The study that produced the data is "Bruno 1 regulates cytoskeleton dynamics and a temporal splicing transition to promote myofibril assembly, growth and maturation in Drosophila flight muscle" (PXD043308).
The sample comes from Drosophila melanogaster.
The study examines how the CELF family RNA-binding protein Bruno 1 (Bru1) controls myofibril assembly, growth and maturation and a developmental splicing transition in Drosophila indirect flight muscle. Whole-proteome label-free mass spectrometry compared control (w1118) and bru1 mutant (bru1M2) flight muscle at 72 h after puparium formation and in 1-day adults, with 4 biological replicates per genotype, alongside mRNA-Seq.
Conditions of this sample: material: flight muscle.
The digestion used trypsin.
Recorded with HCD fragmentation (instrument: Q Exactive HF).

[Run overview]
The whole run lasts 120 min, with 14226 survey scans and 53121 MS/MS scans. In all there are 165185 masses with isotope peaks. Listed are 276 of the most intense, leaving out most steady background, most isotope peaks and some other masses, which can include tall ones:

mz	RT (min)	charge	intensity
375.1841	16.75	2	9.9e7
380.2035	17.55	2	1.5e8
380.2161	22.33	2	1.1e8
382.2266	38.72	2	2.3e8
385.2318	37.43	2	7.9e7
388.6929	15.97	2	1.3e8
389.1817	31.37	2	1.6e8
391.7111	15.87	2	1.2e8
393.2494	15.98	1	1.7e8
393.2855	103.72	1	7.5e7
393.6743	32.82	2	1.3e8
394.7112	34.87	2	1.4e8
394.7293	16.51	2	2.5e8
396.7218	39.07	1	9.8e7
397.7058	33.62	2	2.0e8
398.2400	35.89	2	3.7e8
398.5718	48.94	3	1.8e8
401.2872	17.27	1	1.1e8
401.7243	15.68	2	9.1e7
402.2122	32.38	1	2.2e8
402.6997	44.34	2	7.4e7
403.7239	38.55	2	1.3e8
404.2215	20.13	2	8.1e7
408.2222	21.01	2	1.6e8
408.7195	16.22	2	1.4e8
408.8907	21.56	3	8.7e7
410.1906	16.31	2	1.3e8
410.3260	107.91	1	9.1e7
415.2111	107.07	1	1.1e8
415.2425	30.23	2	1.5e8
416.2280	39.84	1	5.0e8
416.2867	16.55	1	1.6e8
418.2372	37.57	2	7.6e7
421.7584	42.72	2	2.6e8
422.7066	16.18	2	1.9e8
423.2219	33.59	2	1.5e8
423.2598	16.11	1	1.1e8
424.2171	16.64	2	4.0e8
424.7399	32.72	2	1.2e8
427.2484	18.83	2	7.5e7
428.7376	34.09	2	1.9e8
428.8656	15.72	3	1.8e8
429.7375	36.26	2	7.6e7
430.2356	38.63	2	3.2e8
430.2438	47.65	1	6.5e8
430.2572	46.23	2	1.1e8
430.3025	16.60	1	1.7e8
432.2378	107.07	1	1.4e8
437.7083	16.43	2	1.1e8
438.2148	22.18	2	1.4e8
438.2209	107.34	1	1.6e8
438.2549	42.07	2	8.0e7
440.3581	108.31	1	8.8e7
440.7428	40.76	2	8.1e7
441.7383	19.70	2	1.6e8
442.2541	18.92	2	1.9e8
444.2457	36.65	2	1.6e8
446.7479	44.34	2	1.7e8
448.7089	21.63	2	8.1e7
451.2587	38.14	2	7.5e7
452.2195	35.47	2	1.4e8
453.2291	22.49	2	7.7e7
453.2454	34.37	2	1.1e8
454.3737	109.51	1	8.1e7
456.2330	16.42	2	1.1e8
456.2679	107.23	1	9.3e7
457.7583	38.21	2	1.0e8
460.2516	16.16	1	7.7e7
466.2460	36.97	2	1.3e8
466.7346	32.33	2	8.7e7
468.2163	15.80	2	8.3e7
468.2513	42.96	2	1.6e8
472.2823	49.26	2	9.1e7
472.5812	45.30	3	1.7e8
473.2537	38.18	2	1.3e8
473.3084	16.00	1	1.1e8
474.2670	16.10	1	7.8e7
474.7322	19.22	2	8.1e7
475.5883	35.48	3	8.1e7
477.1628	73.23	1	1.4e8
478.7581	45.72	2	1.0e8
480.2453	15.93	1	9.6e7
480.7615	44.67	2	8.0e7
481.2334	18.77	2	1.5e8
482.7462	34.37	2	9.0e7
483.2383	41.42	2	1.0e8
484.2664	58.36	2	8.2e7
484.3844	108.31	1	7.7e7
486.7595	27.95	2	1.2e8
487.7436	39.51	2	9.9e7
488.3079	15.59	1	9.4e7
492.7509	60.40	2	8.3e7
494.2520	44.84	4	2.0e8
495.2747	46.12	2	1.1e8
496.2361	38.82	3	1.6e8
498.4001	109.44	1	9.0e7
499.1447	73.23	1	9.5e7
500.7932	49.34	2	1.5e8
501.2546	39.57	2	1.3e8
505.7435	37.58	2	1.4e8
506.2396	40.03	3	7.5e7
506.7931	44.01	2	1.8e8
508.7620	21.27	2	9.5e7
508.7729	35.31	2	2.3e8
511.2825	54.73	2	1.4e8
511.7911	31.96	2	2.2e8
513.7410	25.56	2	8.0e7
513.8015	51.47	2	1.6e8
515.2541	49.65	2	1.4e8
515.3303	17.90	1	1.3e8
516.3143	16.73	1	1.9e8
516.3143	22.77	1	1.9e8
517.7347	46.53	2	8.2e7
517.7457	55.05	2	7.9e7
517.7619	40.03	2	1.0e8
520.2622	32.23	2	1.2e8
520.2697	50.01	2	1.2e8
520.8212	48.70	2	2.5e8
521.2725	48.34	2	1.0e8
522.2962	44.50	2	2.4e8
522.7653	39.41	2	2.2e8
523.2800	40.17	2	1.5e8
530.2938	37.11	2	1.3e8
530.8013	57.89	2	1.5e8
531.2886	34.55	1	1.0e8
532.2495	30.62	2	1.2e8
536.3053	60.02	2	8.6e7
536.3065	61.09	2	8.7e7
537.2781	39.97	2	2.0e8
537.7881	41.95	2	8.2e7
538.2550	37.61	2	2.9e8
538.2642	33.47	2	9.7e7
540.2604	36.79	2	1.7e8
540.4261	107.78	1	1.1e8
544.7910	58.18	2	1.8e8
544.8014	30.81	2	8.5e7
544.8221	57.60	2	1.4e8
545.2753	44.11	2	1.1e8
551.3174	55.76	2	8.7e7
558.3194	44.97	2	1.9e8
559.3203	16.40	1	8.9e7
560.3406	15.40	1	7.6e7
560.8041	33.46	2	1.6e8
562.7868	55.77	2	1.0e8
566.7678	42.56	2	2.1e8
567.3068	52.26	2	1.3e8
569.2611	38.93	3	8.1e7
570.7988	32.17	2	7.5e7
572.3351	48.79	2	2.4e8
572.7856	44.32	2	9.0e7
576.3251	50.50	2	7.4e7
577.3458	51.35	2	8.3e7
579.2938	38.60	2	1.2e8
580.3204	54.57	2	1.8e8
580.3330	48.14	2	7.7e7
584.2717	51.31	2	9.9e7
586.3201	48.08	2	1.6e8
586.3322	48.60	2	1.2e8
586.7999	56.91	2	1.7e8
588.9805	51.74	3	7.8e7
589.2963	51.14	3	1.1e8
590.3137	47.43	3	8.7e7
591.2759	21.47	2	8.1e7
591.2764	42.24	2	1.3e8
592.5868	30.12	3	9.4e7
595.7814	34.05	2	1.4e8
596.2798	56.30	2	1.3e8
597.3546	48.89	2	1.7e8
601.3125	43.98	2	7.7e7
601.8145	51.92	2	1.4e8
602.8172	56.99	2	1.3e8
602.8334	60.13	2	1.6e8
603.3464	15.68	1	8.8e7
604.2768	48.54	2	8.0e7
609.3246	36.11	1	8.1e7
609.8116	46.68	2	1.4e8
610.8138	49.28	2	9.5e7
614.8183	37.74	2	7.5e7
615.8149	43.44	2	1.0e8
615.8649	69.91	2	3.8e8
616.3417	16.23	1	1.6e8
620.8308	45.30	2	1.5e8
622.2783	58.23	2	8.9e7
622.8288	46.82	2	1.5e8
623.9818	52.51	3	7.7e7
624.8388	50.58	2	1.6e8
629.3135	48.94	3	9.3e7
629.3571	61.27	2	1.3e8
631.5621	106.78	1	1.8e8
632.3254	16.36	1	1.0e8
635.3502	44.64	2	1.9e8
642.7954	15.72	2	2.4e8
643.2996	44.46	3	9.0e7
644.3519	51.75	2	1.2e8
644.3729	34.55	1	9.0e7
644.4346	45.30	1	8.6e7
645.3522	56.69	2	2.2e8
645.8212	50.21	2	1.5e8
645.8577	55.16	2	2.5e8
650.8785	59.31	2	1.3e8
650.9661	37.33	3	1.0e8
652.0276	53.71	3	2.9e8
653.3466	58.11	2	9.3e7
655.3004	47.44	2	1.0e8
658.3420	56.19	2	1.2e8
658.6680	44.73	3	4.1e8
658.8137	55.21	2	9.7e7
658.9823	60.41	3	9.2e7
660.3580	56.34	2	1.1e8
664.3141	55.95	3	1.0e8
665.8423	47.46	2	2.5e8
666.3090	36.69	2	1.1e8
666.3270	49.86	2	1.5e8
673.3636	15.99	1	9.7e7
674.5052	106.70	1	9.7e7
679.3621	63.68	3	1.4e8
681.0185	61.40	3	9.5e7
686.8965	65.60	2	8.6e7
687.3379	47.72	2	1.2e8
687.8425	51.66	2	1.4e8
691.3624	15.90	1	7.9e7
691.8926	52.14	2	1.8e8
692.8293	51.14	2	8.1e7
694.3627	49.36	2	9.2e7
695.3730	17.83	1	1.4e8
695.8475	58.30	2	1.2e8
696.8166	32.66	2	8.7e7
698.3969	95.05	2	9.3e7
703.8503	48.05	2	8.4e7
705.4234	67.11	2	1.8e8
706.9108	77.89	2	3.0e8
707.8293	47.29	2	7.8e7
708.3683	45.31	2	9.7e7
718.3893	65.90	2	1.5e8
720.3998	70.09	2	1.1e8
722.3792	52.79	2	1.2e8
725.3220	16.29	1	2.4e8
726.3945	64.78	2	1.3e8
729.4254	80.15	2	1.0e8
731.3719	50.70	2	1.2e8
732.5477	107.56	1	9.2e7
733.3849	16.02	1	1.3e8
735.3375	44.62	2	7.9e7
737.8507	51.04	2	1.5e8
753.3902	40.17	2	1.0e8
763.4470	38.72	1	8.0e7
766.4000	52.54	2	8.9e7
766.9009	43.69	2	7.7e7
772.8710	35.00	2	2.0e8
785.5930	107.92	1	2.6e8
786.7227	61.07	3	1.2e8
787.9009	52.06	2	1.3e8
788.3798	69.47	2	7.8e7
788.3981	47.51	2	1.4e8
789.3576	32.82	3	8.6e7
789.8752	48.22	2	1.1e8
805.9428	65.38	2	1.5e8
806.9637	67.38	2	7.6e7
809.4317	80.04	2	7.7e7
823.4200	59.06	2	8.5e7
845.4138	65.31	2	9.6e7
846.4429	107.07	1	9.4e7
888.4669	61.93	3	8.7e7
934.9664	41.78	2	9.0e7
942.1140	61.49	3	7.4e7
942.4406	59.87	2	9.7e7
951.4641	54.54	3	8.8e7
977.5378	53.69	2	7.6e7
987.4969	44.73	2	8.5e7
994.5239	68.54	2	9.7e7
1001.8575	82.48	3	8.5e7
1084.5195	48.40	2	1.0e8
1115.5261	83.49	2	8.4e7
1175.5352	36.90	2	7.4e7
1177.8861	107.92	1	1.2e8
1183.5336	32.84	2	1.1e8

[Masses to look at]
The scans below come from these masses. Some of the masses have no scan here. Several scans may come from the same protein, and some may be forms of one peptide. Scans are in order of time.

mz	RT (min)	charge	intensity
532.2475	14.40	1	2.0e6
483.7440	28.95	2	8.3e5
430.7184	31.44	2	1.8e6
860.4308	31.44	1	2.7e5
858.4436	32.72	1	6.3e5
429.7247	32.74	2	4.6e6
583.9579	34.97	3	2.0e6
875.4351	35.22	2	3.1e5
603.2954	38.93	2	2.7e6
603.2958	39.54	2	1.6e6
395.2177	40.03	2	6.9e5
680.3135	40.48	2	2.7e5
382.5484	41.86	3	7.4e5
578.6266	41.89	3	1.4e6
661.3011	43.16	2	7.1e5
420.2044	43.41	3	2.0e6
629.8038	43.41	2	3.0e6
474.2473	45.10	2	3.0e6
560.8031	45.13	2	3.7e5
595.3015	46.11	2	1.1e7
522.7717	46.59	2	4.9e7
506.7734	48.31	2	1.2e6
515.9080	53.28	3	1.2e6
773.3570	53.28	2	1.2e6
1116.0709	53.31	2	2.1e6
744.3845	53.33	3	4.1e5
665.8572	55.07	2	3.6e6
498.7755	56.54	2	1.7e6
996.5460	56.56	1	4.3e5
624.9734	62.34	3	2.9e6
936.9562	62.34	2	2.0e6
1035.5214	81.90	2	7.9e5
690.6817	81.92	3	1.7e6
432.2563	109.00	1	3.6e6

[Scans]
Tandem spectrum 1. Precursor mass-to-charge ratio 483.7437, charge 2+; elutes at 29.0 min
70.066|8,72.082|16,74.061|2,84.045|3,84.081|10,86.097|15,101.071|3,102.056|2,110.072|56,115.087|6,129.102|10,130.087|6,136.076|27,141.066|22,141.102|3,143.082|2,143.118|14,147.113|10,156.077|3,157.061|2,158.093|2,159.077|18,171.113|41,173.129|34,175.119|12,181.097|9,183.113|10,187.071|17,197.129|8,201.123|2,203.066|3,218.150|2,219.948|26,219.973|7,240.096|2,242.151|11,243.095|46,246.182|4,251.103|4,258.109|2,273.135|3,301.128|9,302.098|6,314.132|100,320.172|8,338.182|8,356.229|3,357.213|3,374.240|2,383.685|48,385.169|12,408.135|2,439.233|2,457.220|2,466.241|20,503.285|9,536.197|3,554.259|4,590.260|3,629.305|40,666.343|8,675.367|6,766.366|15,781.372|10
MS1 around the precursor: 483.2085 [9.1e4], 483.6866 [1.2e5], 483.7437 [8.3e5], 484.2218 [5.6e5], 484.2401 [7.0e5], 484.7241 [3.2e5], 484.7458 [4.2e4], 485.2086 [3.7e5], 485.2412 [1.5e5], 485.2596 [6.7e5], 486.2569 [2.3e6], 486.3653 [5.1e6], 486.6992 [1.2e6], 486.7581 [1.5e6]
Ions assigned: 175.119 -> y(1), 466.241 -> y(3), 629.305 -> y(4), 766.366 -> y(5), 383.685 -> y(5)(2+), 201.123 -> b(2), 338.182 -> b(3), 158.093 -> y(1)-NH3, 183.113 -> b(2)-H2O, 320.172 -> b(3)-H2O, 173.129 -> a(2), 84.045 -> imm(Q-NH3), 86.097 -> imm(L/I), 101.071 -> imm(Q), 110.072 -> imm(H), 136.076 -> imm(Y)
Proposed sequence: SIHYYQR - 75%
Source protein: Mitochondrial import inner membrane translocase subunit TIM50-C (ttm50, Q9W4V8), if the peptide is right

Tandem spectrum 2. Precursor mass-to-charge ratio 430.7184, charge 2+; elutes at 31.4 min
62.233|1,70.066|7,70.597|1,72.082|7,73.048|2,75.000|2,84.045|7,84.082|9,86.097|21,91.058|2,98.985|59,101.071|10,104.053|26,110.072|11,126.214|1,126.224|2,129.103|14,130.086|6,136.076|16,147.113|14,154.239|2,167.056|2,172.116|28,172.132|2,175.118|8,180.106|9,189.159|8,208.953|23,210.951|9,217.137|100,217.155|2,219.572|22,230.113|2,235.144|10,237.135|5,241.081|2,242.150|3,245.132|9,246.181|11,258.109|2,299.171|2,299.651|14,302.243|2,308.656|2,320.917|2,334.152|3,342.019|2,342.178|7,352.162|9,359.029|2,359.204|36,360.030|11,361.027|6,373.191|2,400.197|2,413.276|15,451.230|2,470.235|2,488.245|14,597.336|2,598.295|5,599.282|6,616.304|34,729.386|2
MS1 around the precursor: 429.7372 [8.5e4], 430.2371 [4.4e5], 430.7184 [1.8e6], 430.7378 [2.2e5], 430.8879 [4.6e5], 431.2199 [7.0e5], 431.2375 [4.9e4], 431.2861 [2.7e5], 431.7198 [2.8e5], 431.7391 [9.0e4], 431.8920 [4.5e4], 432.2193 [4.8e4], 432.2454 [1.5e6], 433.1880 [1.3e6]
Ions assigned: 175.118 -> y(1), 359.204 -> y(3), 488.245 -> y(4), 616.304 -> y(5), 308.656 -> y(5)(2+), 729.386 -> y(6), 245.132 -> b(2), 373.191 -> b(3), 599.282 -> b(5), 342.178 -> y(3)-NH3, 470.235 -> y(4)-H2O, 598.295 -> y(5)-H2O, 299.651 -> y(5)-H2O(2+), 217.137 -> a(2), 230.113 -> int. QE-CO, 242.150 -> int. IQ, 258.109 -> int. QE, 70.066 -> imm(P), 84.045 -> imm(E-H2O), 86.097 -> imm(L/I), 101.071 -> imm(Q), 104.053 -> imm(M)
Proposed sequence: MIQEPSR - 99%
Source protein: Mitochondrial import inner membrane translocase subunit TIM50-C (ttm50, Q9W4V8)

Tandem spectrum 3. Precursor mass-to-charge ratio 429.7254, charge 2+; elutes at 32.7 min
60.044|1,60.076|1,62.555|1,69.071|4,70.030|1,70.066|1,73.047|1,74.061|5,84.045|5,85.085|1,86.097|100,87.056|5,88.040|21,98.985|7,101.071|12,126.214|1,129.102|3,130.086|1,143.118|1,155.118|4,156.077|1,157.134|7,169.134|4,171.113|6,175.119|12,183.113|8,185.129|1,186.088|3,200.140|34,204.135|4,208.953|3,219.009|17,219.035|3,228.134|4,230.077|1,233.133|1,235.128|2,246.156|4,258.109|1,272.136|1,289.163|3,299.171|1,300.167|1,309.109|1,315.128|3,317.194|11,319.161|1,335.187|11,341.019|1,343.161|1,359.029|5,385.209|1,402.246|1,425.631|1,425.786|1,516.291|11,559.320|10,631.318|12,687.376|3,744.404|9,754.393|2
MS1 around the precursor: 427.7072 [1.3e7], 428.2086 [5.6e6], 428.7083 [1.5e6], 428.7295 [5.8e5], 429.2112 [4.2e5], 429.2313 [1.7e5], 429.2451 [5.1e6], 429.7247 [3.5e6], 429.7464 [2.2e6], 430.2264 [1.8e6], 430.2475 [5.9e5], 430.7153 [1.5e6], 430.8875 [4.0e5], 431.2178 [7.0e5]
Ions assigned: 175.119 -> y(1), 289.163 -> y(2), 402.246 -> y(3), 516.291 -> y(4), 631.318 -> y(5), 744.404 -> y(6), 228.134 -> b(2), 343.161 -> b(3), 272.136 -> y(2)-NH3, 87.056 -> a(1), 200.140 -> a(2), 230.077 -> int. DN, 86.097 -> imm(L/I), 88.040 -> imm(D)
Proposed sequence: NLDNLNR - 99%
Source protein: Mitochondrial import inner membrane translocase subunit TIM50-C (ttm50, Q9W4V8) (or a close relative)
Likely interfering peptide: IGQEIAAR, 2+, precursor 429.25. Ions: 171.113 -> b(2), 246.156 -> y(2), 299.171 -> b(3), 317.194 -> y(3), 559.320 -> y(5), 687.376 -> y(6)

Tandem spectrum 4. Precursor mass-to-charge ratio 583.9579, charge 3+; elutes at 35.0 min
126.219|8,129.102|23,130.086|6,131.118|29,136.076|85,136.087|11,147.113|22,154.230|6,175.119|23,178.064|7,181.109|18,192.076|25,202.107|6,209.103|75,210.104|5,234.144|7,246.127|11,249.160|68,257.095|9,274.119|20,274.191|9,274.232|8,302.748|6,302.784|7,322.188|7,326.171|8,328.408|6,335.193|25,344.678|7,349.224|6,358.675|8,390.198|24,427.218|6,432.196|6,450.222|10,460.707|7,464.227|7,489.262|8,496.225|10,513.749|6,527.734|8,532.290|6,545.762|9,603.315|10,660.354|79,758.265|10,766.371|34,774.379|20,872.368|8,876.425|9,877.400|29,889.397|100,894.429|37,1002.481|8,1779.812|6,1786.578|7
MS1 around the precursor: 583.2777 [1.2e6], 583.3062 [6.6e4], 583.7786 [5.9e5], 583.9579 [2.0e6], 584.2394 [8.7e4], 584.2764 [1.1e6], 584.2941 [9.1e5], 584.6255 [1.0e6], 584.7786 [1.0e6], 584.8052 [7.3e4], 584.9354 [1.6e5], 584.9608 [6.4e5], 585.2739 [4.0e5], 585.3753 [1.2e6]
Ions assigned: 147.113 -> y(1), 234.144 -> y(2), 335.193 -> y(3), 450.222 -> y(4), 660.354 -> y(6), 209.103 -> b(2), 322.188 -> b(3), 358.675 -> b(6)(2+), 432.196 -> b(7)(2+), 496.225 -> b(8)(2+), 545.762 -> b(9)(2+), 129.102 -> y(1)-H2O, 130.086 -> y(1)-NH3, 181.109 -> a(2), 326.171 -> int. PID, 427.218 -> int. PIDT, 210.104 -> b(2) iso1
Proposed sequence: AHIQEHM[Oxidation]QVPIDTSK - 99%
Source protein: Uncharacterized protein, isoform A (Dmel\CG17271, Q9VDI5)

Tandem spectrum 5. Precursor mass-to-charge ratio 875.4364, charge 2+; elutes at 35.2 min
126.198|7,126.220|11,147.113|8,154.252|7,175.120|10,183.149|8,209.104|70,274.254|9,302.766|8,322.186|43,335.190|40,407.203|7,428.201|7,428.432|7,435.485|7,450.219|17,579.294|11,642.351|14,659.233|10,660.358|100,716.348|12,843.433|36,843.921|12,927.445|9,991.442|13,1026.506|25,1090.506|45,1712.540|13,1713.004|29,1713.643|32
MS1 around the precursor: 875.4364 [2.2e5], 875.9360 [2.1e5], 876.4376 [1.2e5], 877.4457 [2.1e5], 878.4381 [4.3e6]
The same neutral mass as scan 4, in a different charge state and at about the same time. The peaks in common include that scan's b(2), b(3), y(1), y(3), y(4) and y(6).
Ions assigned: 147.113 -> y(1), 335.190 -> y(3), 450.219 -> y(4), 660.358 -> y(6), 209.104 -> b(2), 322.186 -> b(3), 579.294 -> b(5), 716.348 -> b(6), 991.442 -> b(8), 1090.506 -> b(9), 642.351 -> y(6)-H2O, 927.445 -> b(8)-CH4SO, 1026.506 -> b(9)-CH4SO, 843.433 -> parent-CH4SO(2+)
Proposed sequence: AHIQEHM[Oxidation]QVPIDTSK - 99%
Source protein: Uncharacterized protein, isoform A (Dmel\CG17271, Q9VDI5)

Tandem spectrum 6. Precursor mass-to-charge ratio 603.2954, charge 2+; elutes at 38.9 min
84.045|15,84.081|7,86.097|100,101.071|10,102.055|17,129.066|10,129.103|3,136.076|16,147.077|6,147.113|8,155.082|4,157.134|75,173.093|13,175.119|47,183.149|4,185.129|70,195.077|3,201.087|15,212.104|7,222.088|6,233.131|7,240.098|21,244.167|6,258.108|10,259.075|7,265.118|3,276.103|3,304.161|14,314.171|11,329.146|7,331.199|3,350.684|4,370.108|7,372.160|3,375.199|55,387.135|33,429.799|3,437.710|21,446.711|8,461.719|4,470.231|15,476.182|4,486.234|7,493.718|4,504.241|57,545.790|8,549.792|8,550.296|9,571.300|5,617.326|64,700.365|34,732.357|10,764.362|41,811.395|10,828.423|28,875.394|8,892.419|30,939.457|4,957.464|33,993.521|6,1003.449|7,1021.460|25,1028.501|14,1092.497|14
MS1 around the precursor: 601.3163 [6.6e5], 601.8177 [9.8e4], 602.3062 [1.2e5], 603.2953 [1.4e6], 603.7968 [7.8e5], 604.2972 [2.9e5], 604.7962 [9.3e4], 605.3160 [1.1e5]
Ions assigned: 175.119 -> y(1), 304.161 -> y(2), 375.199 -> y(3), 504.241 -> y(4), 617.326 -> y(5), 764.362 -> y(6), 892.419 -> y(7), 446.711 -> y(7)(2+), 1021.460 -> y(8), 1092.497 -> y(9), 185.129 -> b(2), 314.171 -> b(3), 486.234 -> y(4)-H2O, 700.365 -> y(6)-CH4SO, 828.423 -> y(7)-CH4SO, 875.394 -> y(7)-NH3, 437.710 -> y(7)-H2O(2+), 957.464 -> y(8)-CH4SO, 1003.449 -> y(8)-H2O, 1028.501 -> y(9)-CH4SO, 157.134 -> a(2), 571.300 -> parent-CH4SO(2+), 173.093 -> int. AE-CO, 201.087 -> int. AE, 240.098 -> int. EQ-H2O, 258.108 -> int. EQ, 276.103 -> int. QM[Oxidation], 329.146 -> int. AEQ, 476.182 -> int. AEQM[Oxidation], 84.045 -> imm(E-H2O), 86.097 -> imm(L/I), 101.071 -> imm(Q), 102.055 -> imm(E)
Proposed sequence: LAEQM[Oxidation]LEAER - 99%
Source protein: Mitochondrial import inner membrane translocase subunit TIM50-C (ttm50, Q9W4V8)

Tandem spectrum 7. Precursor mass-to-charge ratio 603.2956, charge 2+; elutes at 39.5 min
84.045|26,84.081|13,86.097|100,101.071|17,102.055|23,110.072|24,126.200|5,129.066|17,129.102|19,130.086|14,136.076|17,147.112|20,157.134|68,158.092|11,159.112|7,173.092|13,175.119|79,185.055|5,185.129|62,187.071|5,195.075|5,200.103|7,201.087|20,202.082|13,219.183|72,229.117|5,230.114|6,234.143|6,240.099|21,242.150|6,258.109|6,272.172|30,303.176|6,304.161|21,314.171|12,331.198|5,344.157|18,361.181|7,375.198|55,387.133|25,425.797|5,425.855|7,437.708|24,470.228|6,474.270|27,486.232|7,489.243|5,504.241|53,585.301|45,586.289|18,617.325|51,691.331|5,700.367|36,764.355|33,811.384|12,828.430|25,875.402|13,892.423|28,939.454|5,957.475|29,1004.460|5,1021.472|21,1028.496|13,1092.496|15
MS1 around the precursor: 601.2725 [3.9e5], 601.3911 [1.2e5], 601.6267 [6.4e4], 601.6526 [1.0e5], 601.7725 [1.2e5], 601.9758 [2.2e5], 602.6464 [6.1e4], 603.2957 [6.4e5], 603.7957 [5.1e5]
Same precursor as scan 6. Recurring here: scan 6's y(1), y(2), y(3), y(4), y(5), y(6), y(7) and y(9).
Ions assigned: 175.119 -> y(1), 304.161 -> y(2), 375.198 -> y(3), 504.241 -> y(4), 617.325 -> y(5), 764.355 -> y(6), 892.423 -> y(7), 1092.496 -> y(9), 185.129 -> b(2), 314.171 -> b(3), 158.092 -> y(1)-NH3, 486.232 -> y(4)-H2O, 700.367 -> y(6)-CH4SO, 437.708 -> y(7)-H2O(2+), 1028.496 -> y(9)-CH4SO, 157.134 -> a(2), 173.092 -> int. AE-CO, 201.087 -> int. AE, 230.114 -> int. EQ-CO, 240.099 -> int. EQ-H2O, 258.109 -> int. EQ, 84.045 -> imm(E-H2O), 86.097 -> imm(L/I), 101.071 -> imm(Q), 102.055 -> imm(E)
Proposed sequence: LAEQM[Oxidation]LEAER - 99%
Source protein: Mitochondrial import inner membrane translocase subunit TIM50-C (ttm50, Q9W4V8)

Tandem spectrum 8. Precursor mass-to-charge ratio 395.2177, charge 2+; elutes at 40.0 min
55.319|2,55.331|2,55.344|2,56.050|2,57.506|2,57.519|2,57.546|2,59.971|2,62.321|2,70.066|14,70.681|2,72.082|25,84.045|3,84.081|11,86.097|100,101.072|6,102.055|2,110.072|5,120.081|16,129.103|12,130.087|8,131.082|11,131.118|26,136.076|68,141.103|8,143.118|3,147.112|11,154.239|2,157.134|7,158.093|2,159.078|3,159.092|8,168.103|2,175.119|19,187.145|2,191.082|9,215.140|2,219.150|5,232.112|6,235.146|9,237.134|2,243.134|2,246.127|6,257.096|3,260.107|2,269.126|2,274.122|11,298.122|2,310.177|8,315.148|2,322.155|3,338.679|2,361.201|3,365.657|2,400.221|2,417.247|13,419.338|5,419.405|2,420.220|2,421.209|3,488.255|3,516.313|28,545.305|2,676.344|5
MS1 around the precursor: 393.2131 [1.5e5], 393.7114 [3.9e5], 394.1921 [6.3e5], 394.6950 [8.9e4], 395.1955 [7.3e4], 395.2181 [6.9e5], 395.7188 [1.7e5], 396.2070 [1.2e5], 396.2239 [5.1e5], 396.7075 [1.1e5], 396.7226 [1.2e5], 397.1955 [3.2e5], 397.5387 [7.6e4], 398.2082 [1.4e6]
Ions assigned: nothing assigned
Proposed sequence: unidentified

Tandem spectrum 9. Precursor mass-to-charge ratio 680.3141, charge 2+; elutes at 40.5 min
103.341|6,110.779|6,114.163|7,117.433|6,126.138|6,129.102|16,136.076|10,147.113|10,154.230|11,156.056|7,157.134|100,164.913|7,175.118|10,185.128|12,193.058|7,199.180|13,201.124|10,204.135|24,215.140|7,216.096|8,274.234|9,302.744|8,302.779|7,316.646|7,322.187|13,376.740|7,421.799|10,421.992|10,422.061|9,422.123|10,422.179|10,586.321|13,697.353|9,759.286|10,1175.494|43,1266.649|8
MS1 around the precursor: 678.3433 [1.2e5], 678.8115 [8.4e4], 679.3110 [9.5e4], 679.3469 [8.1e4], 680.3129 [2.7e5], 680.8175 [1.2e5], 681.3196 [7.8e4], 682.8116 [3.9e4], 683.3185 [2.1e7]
Ions assigned: 147.113 -> y(1), 204.135 -> y(2), 586.321 -> y(6), 1175.494 -> y(11), 185.128 -> b(2), 129.102 -> y(1)-H2O, 697.353 -> y(7)-NH3, 157.134 -> a(2)
Proposed sequence: AIGDC[Carbamidomethyl]EQGPDIGK - 85%
Source protein: TATA box-binding protein-like 1 (Trf2, Q07DP5)

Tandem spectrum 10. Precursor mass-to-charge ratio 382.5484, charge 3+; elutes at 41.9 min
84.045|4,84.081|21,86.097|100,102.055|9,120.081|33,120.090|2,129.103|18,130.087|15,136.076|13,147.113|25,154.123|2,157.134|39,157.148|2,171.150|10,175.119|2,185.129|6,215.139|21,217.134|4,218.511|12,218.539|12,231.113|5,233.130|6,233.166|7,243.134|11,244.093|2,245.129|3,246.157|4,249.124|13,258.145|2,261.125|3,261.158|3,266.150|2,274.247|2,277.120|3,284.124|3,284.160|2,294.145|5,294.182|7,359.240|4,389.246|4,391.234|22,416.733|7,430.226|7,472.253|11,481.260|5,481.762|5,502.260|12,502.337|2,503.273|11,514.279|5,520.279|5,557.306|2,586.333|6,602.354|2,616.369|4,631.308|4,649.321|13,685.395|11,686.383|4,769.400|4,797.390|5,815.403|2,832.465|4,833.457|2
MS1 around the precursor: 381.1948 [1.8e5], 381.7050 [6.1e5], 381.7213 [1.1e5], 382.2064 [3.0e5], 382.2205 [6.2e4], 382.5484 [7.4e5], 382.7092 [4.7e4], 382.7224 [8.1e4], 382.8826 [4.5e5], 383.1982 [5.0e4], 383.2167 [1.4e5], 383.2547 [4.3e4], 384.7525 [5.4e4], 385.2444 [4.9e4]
Ions assigned: 147.113 -> y(1), 430.226 -> y(4), 586.333 -> y(5), 685.395 -> y(6), 832.465 -> y(7), 416.733 -> y(7)(2+), 481.260 -> y(8)(2+), 185.129 -> b(2), 129.103 -> y(1)-H2O, 130.087 -> y(1)-NH3, 258.145 -> y(2)-H2O, 472.253 -> y(8)-H2O(2+), 157.134 -> a(2), 215.139 -> int. IE-CO, 243.134 -> int. IE, 249.124 -> int. EF-CO, 277.120 -> int. EF, 284.124 -> int. PGE, 84.045 -> imm(E-H2O), 84.081 -> imm(K-NH3), 86.097 -> imm(L/I), 102.055 -> imm(E), 120.081 -> imm(F), 481.762 -> y(8)(2+) iso1
Proposed sequence: AIEFVRPGEK - 99%
Source protein: Methionine aminopeptidase (MAP1A, Q9VC48)

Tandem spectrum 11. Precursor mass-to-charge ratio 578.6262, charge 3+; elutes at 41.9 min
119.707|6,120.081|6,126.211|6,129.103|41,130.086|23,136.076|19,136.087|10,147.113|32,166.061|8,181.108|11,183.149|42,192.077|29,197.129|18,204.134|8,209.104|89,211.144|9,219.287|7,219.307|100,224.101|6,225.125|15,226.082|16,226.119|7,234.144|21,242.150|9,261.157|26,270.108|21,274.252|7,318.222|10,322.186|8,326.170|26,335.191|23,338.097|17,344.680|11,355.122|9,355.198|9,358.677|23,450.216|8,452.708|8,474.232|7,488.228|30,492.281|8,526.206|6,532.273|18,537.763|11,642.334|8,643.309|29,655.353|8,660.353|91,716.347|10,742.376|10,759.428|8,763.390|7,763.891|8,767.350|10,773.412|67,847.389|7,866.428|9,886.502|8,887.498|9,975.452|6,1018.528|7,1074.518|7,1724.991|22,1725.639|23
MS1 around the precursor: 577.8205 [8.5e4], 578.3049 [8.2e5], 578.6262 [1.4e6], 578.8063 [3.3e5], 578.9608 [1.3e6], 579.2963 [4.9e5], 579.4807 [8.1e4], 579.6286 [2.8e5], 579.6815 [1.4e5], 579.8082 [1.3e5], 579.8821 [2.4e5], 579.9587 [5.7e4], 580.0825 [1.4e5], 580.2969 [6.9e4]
Relative to scan 4, this peptide measures about 16.00 Da lighter. The peaks in common include that scan's b(2), b(3), b(6)(2+), y(1), y(2), y(3), y(4) and y(6). Moved by the same mass, divided by the ion's charge: that scan's b(8)(2+) to 488.228, b(9)(2+) to 537.763.
Ions assigned: 147.113 -> y(1), 234.144 -> y(2), 335.191 -> y(3), 450.216 -> y(4), 660.353 -> y(6), 759.428 -> y(7), 887.498 -> y(8), 1018.528 -> y(9), 763.390 -> y(13)(2+), 209.104 -> b(2), 322.186 -> b(3), 716.347 -> b(6), 358.677 -> b(6)(2+), 847.389 -> b(7), 975.452 -> b(8), 488.228 -> b(8)(2+), 1074.518 -> b(9), 537.763 -> b(9)(2+), 129.103 -> y(1)-H2O, 130.086 -> y(1)-NH3, 181.108 -> a(2), 326.170 -> int. PID, 526.206 -> int. QEHM, 763.891 -> y(13)(2+) iso1
Proposed sequence: AHIQEHMQVPIDTSK - 99%
Source protein: Uncharacterized protein, isoform A (Dmel\CG17271, Q9VDI5)
Likely interfering peptide: DGPILQDGVNK, 2+, precursor 578.31. Ions: 261.157 -> y(2), 270.108 -> b(3), 532.273 -> y(5), 773.412 -> y(7), 886.502 -> y(8)

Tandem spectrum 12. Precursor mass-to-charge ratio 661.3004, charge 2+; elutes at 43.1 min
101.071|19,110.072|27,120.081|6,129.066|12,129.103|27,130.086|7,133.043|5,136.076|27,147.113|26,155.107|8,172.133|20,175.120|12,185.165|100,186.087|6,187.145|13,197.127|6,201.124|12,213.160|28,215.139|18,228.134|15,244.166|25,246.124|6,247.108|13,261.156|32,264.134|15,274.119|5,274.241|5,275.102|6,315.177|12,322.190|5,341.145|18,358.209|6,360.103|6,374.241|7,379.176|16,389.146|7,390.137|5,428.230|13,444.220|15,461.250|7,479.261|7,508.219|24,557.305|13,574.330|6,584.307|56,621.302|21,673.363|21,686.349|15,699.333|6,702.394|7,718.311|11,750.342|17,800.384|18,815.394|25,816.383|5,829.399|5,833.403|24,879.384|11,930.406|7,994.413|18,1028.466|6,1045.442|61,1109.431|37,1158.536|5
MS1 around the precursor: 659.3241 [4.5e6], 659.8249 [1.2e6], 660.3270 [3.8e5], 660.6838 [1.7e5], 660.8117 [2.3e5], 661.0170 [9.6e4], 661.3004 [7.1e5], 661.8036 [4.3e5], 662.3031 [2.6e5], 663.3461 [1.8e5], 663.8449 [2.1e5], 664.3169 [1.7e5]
Ions assigned: 175.120 -> y(1), 379.176 -> y(3), 508.219 -> y(4), 621.302 -> y(5), 750.342 -> y(6), 879.384 -> y(7), 994.413 -> y(8), 1109.431 -> y(9), 213.160 -> b(2), 315.177 -> y(3)-CH4SO, 444.220 -> y(4)-CH4SO, 557.305 -> y(5)-CH4SO, 686.349 -> y(6)-CH4SO, 815.394 -> y(7)-CH4SO, 1045.442 -> y(9)-CH4SO, 185.165 -> a(2), 360.103 -> int. DDE
Proposed sequence: VLDDEEIEGM[Oxidation]R - 99%
Source protein: Methionine aminopeptidase (MAP1A, Q9VC48)

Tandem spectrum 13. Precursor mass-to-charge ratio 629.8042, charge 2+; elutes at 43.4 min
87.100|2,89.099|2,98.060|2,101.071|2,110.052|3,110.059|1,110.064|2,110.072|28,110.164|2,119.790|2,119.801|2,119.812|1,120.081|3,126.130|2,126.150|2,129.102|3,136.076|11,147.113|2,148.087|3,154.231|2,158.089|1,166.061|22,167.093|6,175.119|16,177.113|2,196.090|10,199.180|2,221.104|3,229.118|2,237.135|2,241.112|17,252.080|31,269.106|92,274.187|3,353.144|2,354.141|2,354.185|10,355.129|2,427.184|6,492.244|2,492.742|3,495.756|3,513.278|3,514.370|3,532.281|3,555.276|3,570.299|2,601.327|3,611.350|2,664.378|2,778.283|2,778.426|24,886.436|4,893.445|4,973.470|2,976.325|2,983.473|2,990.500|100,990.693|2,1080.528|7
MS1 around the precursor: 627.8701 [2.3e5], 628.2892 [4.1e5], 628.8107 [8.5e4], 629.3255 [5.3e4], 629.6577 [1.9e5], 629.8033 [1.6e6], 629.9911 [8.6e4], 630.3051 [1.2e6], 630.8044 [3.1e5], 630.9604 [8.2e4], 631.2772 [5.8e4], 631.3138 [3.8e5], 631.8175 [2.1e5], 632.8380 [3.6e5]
Ions assigned: 175.119 -> y(1), 664.378 -> y(6), 778.426 -> y(7), 893.445 -> y(8), 990.500 -> y(9), 495.756 -> y(9)(2+), 269.106 -> b(2), 973.470 -> y(9)-NH3, 555.276 -> y(10)-H2O(2+), 241.112 -> a(2), 110.072 -> imm(H), 120.081 -> imm(F)
Proposed sequence: MHPDNTFGLAR - 99%
Source protein: Mitochondrial import inner membrane translocase subunit TIM50-C (ttm50, Q9W4V8)

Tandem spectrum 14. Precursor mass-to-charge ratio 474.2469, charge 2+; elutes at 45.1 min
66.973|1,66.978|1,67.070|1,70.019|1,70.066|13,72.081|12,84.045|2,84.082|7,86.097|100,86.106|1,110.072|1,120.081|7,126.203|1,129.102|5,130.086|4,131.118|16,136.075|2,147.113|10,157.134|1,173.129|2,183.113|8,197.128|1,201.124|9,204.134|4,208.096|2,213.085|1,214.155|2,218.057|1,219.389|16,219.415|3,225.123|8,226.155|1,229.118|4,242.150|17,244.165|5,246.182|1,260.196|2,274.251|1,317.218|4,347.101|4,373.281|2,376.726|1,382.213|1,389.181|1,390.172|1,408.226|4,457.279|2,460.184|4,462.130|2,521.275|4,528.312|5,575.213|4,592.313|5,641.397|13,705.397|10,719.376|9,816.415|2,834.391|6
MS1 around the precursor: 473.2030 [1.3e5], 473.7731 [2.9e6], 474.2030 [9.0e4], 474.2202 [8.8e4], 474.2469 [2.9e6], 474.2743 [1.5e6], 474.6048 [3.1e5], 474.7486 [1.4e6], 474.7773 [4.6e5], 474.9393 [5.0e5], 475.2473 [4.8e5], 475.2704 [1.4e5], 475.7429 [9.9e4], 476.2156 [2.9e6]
Ions assigned: 147.113 -> y(1), 260.196 -> y(2), 373.281 -> y(3), 719.376 -> y(6), 229.118 -> b(2), 575.213 -> b(5), 129.102 -> y(1)-H2O, 130.086 -> y(1)-NH3, 201.124 -> a(2), 218.057 -> int. GC[Carbamidomethyl], 347.101 -> int. GC[Carbamidomethyl]E, 460.184 -> int. GC[Carbamidomethyl]EL, 462.130 -> int. DGC[Carbamidomethyl]E, 84.045 -> imm(E-H2O), 84.082 -> imm(K-NH3), 86.097 -> imm(L/I)
Proposed sequence: LDGC[Carbamidomethyl]ELIK - 99%
Source protein: Uncharacterized protein, isoform A (Dmel\CG17271, Q9VDI5)
Likely interfering peptide: LQLAGM[Oxidation]LGK, 2+, precursor 473.77. Ions: 204.134 -> y(2), 242.150 -> b(2), 317.218 -> y(3), 521.275 -> y(5), 592.313 -> y(6), 705.397 -> y(7)

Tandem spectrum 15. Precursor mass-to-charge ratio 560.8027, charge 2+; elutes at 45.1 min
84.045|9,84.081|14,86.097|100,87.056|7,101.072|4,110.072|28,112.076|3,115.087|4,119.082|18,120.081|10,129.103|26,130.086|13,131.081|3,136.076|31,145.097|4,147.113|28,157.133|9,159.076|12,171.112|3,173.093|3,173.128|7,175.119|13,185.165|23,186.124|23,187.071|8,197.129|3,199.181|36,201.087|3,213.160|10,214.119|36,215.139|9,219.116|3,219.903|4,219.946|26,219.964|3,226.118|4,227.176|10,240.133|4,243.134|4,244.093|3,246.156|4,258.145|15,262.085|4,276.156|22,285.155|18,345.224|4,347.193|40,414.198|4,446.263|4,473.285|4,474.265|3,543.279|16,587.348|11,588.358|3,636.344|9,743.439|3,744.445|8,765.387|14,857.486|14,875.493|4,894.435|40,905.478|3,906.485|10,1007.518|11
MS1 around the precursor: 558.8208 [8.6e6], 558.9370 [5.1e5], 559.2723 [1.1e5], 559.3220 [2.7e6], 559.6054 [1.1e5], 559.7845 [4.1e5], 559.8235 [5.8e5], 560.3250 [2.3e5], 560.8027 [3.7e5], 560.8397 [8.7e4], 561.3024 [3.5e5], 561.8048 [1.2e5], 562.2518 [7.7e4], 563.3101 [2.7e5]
Ions assigned: 175.119 -> y(1), 246.156 -> y(2), 345.224 -> y(3), 473.285 -> y(4), 636.344 -> y(5), 765.387 -> y(6), 894.435 -> y(7), 1007.518 -> y(8), 227.176 -> b(2), 199.181 -> a(2), 84.045 -> imm(E-H2O), 86.097 -> imm(L/I), 101.072 -> imm(Q), 136.076 -> imm(Y)
Proposed sequence: ILEEYQVAR - 99%
Source protein: TATA box-binding protein-like 1 (Trf2, Q07DP5)

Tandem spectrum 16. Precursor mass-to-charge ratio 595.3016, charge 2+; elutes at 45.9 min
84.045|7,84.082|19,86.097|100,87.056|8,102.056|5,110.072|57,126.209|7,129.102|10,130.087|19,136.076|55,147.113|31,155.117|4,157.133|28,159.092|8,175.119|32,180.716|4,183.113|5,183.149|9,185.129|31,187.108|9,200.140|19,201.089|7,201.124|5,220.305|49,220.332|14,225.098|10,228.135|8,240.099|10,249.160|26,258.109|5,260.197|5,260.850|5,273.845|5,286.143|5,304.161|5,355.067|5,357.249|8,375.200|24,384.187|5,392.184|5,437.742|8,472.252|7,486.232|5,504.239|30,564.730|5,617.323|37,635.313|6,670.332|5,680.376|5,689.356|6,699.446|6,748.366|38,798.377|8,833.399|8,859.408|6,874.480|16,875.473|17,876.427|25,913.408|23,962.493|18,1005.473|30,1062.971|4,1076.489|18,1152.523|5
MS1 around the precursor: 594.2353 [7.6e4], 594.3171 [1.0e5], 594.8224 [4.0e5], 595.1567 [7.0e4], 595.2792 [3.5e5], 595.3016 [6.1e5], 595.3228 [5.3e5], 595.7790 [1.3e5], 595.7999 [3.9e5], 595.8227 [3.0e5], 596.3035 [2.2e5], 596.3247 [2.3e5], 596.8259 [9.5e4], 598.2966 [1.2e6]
Relative to scan 6, this peptide measures about 15.99 Da lighter. Recurring here: that scan's b(2), y(1), y(2), y(3), y(4) and y(5). Moved by the same mass: that scan's y(6) to 748.366, y(7) to 876.427, y(8) to 1005.473, y(9) to 1076.489.
Ions assigned: 175.119 -> y(1), 304.161 -> y(2), 375.200 -> y(3), 504.239 -> y(4), 617.323 -> y(5), 748.366 -> y(6), 876.427 -> y(7), 1005.473 -> y(8), 1076.489 -> y(9), 185.129 -> b(2), 486.232 -> y(4)-H2O, 859.408 -> y(7)-NH3, 798.377 -> b(7)-NH3, 157.133 -> a(2), 201.089 -> int. AE, 240.099 -> int. EQ-H2O, 258.109 -> int. EQ, 84.045 -> imm(E-H2O), 86.097 -> imm(L/I), 102.056 -> imm(E)
Proposed sequence: LAEQMLEAER - 90%
Source protein: Mitochondrial import inner membrane translocase subunit TIM50-C (ttm50, Q9W4V8)
Likely interfering peptide: IYDYYAPER, 2+, precursor 595.28. Ions: 392.184 -> b(3), 472.252 -> y(4), 635.313 -> y(5), 913.408 -> y(7)

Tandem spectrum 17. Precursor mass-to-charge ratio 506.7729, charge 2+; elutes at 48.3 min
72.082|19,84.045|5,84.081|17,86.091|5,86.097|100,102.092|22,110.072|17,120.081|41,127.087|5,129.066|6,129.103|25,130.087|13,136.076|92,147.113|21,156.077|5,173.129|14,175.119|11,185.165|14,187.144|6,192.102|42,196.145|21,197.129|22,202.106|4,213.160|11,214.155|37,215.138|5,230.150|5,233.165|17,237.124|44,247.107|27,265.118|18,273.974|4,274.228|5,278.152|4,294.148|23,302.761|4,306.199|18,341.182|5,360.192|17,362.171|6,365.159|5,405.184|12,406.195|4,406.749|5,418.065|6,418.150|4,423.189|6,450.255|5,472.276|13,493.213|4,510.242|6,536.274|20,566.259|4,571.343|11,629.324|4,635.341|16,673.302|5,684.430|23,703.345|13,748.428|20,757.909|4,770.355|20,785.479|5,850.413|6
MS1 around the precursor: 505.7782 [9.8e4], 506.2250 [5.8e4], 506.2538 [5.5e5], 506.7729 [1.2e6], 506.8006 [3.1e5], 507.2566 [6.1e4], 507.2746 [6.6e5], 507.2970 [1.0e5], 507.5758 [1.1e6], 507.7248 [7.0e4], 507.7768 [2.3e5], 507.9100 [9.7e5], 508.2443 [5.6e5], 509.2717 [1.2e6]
Ions assigned: 147.113 -> y(1), 294.148 -> y(2), 423.189 -> y(3), 536.274 -> y(4), 635.341 -> y(5), 748.428 -> y(6), 265.118 -> b(2), 129.103 -> y(1)-H2O, 130.087 -> y(1)-NH3, 230.150 -> y(2)-CH4SO, 405.184 -> y(3)-H2O, 472.276 -> y(4)-CH4SO, 571.343 -> y(5)-CH4SO, 684.430 -> y(6)-CH4SO, 785.479 -> y(7)-CH4SO, 247.107 -> b(2)-H2O, 360.192 -> b(3)-H2O, 237.124 -> a(2), 185.165 -> int. LV-CO, 187.144 -> int. TL-CO, 197.129 -> int. TL-H2O, 213.160 -> int. LV, 215.138 -> int. TL, 72.082 -> imm(V), 84.045 -> imm(E-H2O), 84.081 -> imm(K-NH3), 86.097 -> imm(L/I), 136.076 -> imm(Y)
Proposed sequence: YTLVLEM[Oxidation]K - 99%
Source protein: Mitochondrial import inner membrane translocase subunit TIM50-C (ttm50, Q9W4V8)

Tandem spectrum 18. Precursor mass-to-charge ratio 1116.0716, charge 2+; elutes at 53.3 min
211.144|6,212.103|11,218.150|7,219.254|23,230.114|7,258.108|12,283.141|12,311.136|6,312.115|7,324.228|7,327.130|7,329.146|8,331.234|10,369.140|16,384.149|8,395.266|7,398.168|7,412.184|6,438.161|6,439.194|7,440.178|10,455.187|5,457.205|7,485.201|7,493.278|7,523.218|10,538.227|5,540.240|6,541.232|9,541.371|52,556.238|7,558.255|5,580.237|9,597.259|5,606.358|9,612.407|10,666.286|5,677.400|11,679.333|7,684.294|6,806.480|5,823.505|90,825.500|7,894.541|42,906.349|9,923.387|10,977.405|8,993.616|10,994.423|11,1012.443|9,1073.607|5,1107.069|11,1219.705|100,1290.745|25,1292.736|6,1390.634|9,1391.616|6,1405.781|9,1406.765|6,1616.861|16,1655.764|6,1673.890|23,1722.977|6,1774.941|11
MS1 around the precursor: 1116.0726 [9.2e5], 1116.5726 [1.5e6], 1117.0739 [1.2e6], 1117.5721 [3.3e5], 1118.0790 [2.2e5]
Ions assigned: 218.150 -> y(2), 331.234 -> y(3), 541.371 -> y(5), 612.407 -> y(6), 823.505 -> y(8), 894.541 -> y(9), 993.616 -> y(10), 1219.705 -> y(12), 1290.745 -> y(13), 1405.781 -> y(14), 1616.861 -> y(16), 1673.890 -> y(17), 1774.941 -> y(18), 258.108 -> b(2), 329.146 -> b(3), 457.205 -> b(5), 558.255 -> b(6), 1012.443 -> b(11), 806.480 -> y(8)-NH3, 311.136 -> b(3)-H2O, 369.140 -> b(4)-NH3, 439.194 -> b(5)-H2O, 440.178 -> b(5)-NH3, 540.240 -> b(6)-H2O, 541.232 -> b(6)-NH3, 597.259 -> b(7)-H2O, 923.387 -> b(10)-H2O, 994.423 -> b(11)-H2O, 1390.634 -> b(15)-H2O, 1391.616 -> b(15)-NH3, 230.114 -> a(2), 1107.069 -> parent-H2O(2+), 211.144 -> int. PL, 212.103 -> int. PN, 283.141 -> int. APN, 324.228 -> int. PLL, 327.130 -> int. PND, 384.149 -> int. GPND, 395.266 -> int. APLL, 398.168 -> int. PNDA, 493.278 -> int. PNAPL, 606.358 -> int. PNAPLL
Proposed sequence: QEAGATGPNDAPEVAPNAPLLAK - 99%
Source protein: Mitochondrial import inner membrane translocase subunit TIM50-C (ttm50, Q9W4V8)

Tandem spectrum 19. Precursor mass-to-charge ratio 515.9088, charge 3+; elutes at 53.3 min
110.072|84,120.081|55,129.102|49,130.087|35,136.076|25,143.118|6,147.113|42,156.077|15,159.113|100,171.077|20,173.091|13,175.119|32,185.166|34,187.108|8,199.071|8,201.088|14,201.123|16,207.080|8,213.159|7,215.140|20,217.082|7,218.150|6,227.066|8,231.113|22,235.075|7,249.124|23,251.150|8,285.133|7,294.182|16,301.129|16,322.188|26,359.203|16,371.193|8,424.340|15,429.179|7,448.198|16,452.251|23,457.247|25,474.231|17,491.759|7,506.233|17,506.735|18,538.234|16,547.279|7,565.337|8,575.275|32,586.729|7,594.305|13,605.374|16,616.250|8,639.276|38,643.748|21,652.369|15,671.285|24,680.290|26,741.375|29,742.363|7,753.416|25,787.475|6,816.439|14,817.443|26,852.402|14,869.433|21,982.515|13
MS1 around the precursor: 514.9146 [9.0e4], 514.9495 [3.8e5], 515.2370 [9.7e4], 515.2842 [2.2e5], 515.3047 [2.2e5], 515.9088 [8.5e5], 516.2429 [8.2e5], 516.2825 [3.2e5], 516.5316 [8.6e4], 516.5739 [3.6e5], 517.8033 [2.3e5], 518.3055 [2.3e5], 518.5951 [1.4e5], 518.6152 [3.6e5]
Ions assigned: 147.113 -> y(1), 294.182 -> y(2), 457.247 -> y(3), 594.305 -> y(4), 741.375 -> y(5), 371.193 -> y(5)(2+), 869.433 -> y(6), 982.515 -> y(7), 491.759 -> y(7)(2+), 235.075 -> b(2), 129.102 -> y(1)-H2O, 130.087 -> y(1)-NH3, 852.402 -> y(6)-NH3, 547.279 -> y(8)-H2O(2+), 171.077 -> b(2)-CH4SO, 207.080 -> a(2), 448.198 -> int. FHY, 110.072 -> imm(H), 120.081 -> imm(F), 136.076 -> imm(Y)
Proposed sequence: M[Oxidation]SEAELQFHYFK - 99%
Source protein: Uncharacterized protein, isoform A (Dmel\CG17271, Q9VDI5)

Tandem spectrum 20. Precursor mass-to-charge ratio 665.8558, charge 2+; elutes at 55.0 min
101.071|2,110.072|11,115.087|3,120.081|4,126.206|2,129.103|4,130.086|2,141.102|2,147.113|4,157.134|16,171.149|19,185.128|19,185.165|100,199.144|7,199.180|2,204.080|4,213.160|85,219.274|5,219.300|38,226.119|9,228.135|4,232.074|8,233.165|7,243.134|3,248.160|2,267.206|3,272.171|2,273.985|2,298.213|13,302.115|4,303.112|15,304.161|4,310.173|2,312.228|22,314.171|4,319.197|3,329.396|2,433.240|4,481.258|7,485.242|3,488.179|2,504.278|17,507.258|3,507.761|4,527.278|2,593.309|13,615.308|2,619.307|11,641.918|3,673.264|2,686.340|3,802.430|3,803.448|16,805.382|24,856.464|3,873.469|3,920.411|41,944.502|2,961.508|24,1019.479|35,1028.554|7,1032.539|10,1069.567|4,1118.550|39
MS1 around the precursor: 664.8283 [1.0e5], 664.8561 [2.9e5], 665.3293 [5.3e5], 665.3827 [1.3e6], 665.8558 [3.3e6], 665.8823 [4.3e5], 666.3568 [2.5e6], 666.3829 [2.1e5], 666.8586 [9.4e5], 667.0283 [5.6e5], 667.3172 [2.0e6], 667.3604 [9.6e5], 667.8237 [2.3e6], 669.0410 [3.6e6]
Ions assigned: 147.113 -> y(1), 248.160 -> y(2), 319.197 -> y(3), 433.240 -> y(4), 504.278 -> y(5), 619.307 -> y(6), 805.382 -> y(7), 920.411 -> y(8), 1019.479 -> y(9), 1118.550 -> y(10), 213.160 -> b(2), 312.228 -> b(3), 129.103 -> y(1)-H2O, 130.086 -> y(1)-NH3, 185.165 -> a(2), 171.149 -> int. VV-CO, 199.144 -> int. VV, 302.115 -> int. DW, 314.171 -> int. VVD, 488.179 -> int. DWDA
Proposed sequence: VIVVDWDANATK - 99%
Source protein: Mitochondrial import inner membrane translocase subunit TIM50-C (ttm50, Q9W4V8)

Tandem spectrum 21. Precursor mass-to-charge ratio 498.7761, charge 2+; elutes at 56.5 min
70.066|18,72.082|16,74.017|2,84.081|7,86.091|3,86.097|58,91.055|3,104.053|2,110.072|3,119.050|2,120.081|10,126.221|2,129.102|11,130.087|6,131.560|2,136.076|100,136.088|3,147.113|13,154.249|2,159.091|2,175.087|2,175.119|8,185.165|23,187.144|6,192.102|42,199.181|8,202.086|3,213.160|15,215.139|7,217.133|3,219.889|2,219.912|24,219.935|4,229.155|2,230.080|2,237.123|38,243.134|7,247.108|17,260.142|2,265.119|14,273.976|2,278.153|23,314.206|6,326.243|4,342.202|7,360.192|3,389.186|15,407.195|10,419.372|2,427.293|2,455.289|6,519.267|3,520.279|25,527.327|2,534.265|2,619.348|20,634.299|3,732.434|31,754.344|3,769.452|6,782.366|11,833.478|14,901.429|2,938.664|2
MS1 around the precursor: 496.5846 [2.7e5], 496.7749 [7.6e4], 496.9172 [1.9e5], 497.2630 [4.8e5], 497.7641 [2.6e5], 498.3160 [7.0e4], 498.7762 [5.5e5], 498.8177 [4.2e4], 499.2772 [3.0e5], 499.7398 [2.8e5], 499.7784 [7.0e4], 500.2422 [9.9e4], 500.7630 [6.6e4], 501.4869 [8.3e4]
Against scan 17, the neutral mass is about 15.99 Da lighter. Recurring here: that scan's b(2) and y(1). Shifted by that mass: that scan's y(2) to 278.153, y(3) to 407.195, y(4) to 520.279, y(5) to 619.348, y(6) to 732.434.
Ions assigned: 147.113 -> y(1), 278.153 -> y(2), 407.195 -> y(3), 520.279 -> y(4), 619.348 -> y(5), 732.434 -> y(6), 833.478 -> y(7), 265.119 -> b(2), 129.102 -> y(1)-H2O, 130.087 -> y(1)-NH3, 260.142 -> y(2)-H2O, 389.186 -> y(3)-H2O, 247.108 -> b(2)-H2O, 360.192 -> b(3)-H2O, 237.123 -> a(2), 185.165 -> int. LV-CO, 187.144 -> int. TL-CO, 213.160 -> int. LV, 215.139 -> int. TL, 243.134 -> int. LE, 314.206 -> int. TLV, 326.243 -> int. LVL, 342.202 -> int. VLE, 427.293 -> int. TLVL, 455.289 -> int. LVLE, 72.082 -> imm(V), 84.081 -> imm(K-NH3), 86.097 -> imm(L/I), 104.053 -> imm(M), 136.076 -> imm(Y)
Proposed sequence: YTLVLEMK - 99%
Source protein: Mitochondrial import inner membrane translocase subunit TIM50-C (ttm50, Q9W4V8)

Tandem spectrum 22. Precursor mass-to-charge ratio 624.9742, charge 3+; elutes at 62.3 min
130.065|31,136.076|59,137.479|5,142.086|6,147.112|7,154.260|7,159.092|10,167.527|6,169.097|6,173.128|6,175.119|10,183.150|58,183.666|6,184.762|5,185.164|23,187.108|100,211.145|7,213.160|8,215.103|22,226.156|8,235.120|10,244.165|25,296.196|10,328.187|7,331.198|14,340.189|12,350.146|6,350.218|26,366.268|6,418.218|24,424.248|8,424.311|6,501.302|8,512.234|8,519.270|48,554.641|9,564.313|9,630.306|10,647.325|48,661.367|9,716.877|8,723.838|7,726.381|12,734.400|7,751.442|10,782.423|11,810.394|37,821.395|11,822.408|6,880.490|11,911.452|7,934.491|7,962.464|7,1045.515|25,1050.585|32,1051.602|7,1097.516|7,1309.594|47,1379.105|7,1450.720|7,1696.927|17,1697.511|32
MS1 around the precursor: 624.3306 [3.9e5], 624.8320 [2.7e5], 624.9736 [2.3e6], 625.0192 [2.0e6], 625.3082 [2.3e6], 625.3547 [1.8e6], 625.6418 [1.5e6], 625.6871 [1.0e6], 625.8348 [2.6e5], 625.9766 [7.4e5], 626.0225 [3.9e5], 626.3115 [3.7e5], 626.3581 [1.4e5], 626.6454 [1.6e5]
Ions assigned: 175.119 -> y(1), 418.218 -> y(3), 519.270 -> y(4), 647.325 -> y(5), 810.394 -> y(6), 1097.516 -> y(8), 1309.594 -> y(10), 723.838 -> y(11)(2+), 215.103 -> b(2), 328.187 -> b(3), 564.313 -> b(5), 661.367 -> b(6), 962.464 -> b(8), 630.306 -> y(5)-NH3, 821.395 -> y(13)-NH3(2+), 1045.515 -> b(9)-H2O, 187.108 -> a(2), 235.120 -> int. HP, 350.146 -> int. HPD, 350.218 -> int. LVH, 136.076 -> imm(Y), 159.092 -> imm(W)
Proposed sequence: DVLVHPDWTYQTGWR - 99%
Source protein: Mitochondrial import inner membrane translocase subunit TIM50-C (ttm50, Q9W4V8) (or a close relative)
Likely interfering peptide: IVPIEGDVGLEHLGISPK, 3+, precursor 625.02. Ions: 147.112 -> y(1), 213.160 -> b(2), 244.165 -> y(2), 331.198 -> y(3), 501.302 -> y(5), 751.442 -> y(7), 880.490 -> y(8)

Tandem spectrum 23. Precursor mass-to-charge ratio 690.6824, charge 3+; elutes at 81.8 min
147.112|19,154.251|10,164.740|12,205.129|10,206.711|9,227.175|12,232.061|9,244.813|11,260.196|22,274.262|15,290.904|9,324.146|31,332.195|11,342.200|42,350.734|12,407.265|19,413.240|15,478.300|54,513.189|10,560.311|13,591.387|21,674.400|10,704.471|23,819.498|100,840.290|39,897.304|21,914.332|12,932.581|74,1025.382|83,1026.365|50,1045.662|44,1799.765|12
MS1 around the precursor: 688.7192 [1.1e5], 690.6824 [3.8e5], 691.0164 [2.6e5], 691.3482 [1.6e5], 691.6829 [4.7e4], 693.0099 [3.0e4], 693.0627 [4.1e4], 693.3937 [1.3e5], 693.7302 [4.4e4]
Ions assigned: 147.112 -> y(1), 260.196 -> y(2), 407.265 -> y(3), 478.300 -> y(4), 591.387 -> y(5), 704.471 -> y(6), 819.498 -> y(7), 932.581 -> y(8), 1045.662 -> y(9), 324.146 -> b(2), 840.290 -> b(7), 897.304 -> b(8), 1025.382 -> b(9), 513.189 -> b(9)(2+), 227.175 -> int. LL, 332.195 -> int. IAF, 342.200 -> int. LLD, 413.240 -> int. DLIA
Proposed sequence: WHGNDDDGQLLDLIAFLK - 99%
Source protein: Mitochondrial import inner membrane translocase subunit TIM50-C (ttm50, Q9W4V8)

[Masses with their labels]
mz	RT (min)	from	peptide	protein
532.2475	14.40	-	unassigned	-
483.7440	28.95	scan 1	SIHYYQR (uncertain)	ttm50, if the peptide is right
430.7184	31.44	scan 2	MIQEPSR	ttm50
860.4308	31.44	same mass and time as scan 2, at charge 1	MIQEPSR	ttm50
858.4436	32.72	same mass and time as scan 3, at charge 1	NLDNLNR	ttm50 (or a close relative)
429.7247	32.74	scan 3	NLDNLNR	ttm50 (or a close relative)
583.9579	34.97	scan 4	AHIQEHM[Oxidation]QVPIDTSK	Uncharacterized protein, isoform A (Q9VDI5)
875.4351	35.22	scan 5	AHIQEHM[Oxidation]QVPIDTSK	Uncharacterized protein, isoform A (Q9VDI5)
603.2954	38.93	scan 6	LAEQM[Oxidation]LEAER	ttm50
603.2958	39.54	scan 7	LAEQM[Oxidation]LEAER	ttm50
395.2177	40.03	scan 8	unassigned	-
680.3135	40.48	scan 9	AIGDC[Carbamidomethyl]EQGPDIGK	Trf2
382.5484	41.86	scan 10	AIEFVRPGEK	MAP1A
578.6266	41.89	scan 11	AHIQEHMQVPIDTSK	Uncharacterized protein, isoform A (Q9VDI5)
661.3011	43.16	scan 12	VLDDEEIEGM[Oxidation]R	MAP1A
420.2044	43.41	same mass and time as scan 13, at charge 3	MHPDNTFGLAR	ttm50
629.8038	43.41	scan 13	MHPDNTFGLAR	ttm50
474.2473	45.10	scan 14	LDGC[Carbamidomethyl]ELIK	Uncharacterized protein, isoform A (Q9VDI5)
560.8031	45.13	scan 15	ILEEYQVAR	Trf2
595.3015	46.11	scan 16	LAEQMLEAER	ttm50
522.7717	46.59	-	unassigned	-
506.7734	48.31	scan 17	YTLVLEM[Oxidation]K	ttm50
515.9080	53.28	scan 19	M[Oxidation]SEAELQFHYFK	Uncharacterized protein, isoform A (Q9VDI5)
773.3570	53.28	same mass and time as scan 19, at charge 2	M[Oxidation]SEAELQFHYFK	Uncharacterized protein, isoform A (Q9VDI5)
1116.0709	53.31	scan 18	QEAGATGPNDAPEVAPNAPLLAK	ttm50
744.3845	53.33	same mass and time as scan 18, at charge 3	QEAGATGPNDAPEVAPNAPLLAK	ttm50
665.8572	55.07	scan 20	VIVVDWDANATK	ttm50
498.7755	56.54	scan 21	YTLVLEMK	ttm50
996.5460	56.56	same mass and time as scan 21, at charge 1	YTLVLEMK	ttm50
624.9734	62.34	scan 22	DVLVHPDWTYQTGWR	ttm50 (or a close relative)
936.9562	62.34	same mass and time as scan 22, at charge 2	DVLVHPDWTYQTGWR	ttm50 (or a close relative)
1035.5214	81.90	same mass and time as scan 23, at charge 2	WHGNDDDGQLLDLIAFLK	ttm50
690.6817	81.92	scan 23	WHGNDDDGQLLDLIAFLK	ttm50
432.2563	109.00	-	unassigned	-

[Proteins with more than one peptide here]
- Scans 2, 3, 6, 7, 13, 16, 17, 18, 20, 21, 22 and 23: 9 peptides of Mitochondrial import inner membrane translocase subunit TIM50-C (ttm50, Q9W4V8). These scans cover residues 88-110, 206-212, 229-251, 314-320, 325-365 and 399-408 of its 428 residues. 2 of the peptides could also come from a close relative. Scan 1 may belong here too.
- Scans 4, 5, 11, 14 and 19: 3 peptides of Uncharacterized protein, isoform A (Dmel\CG17271, Q9VDI5). These scans cover residues 149-175 and 185-192 of its 281 residues.
- Scans 9 and 15: 2 peptides of TATA box-binding protein-like 1 (Trf2, Q07DP5). These scans cover residues 15-23 and 58-70 of its 1715 residues.
- Scans 10 and 12: 2 peptides of Methionine aminopeptidase (MAP1A, Q9VC48). These scans cover residues 117-127 and 246-255 of its 374 residues.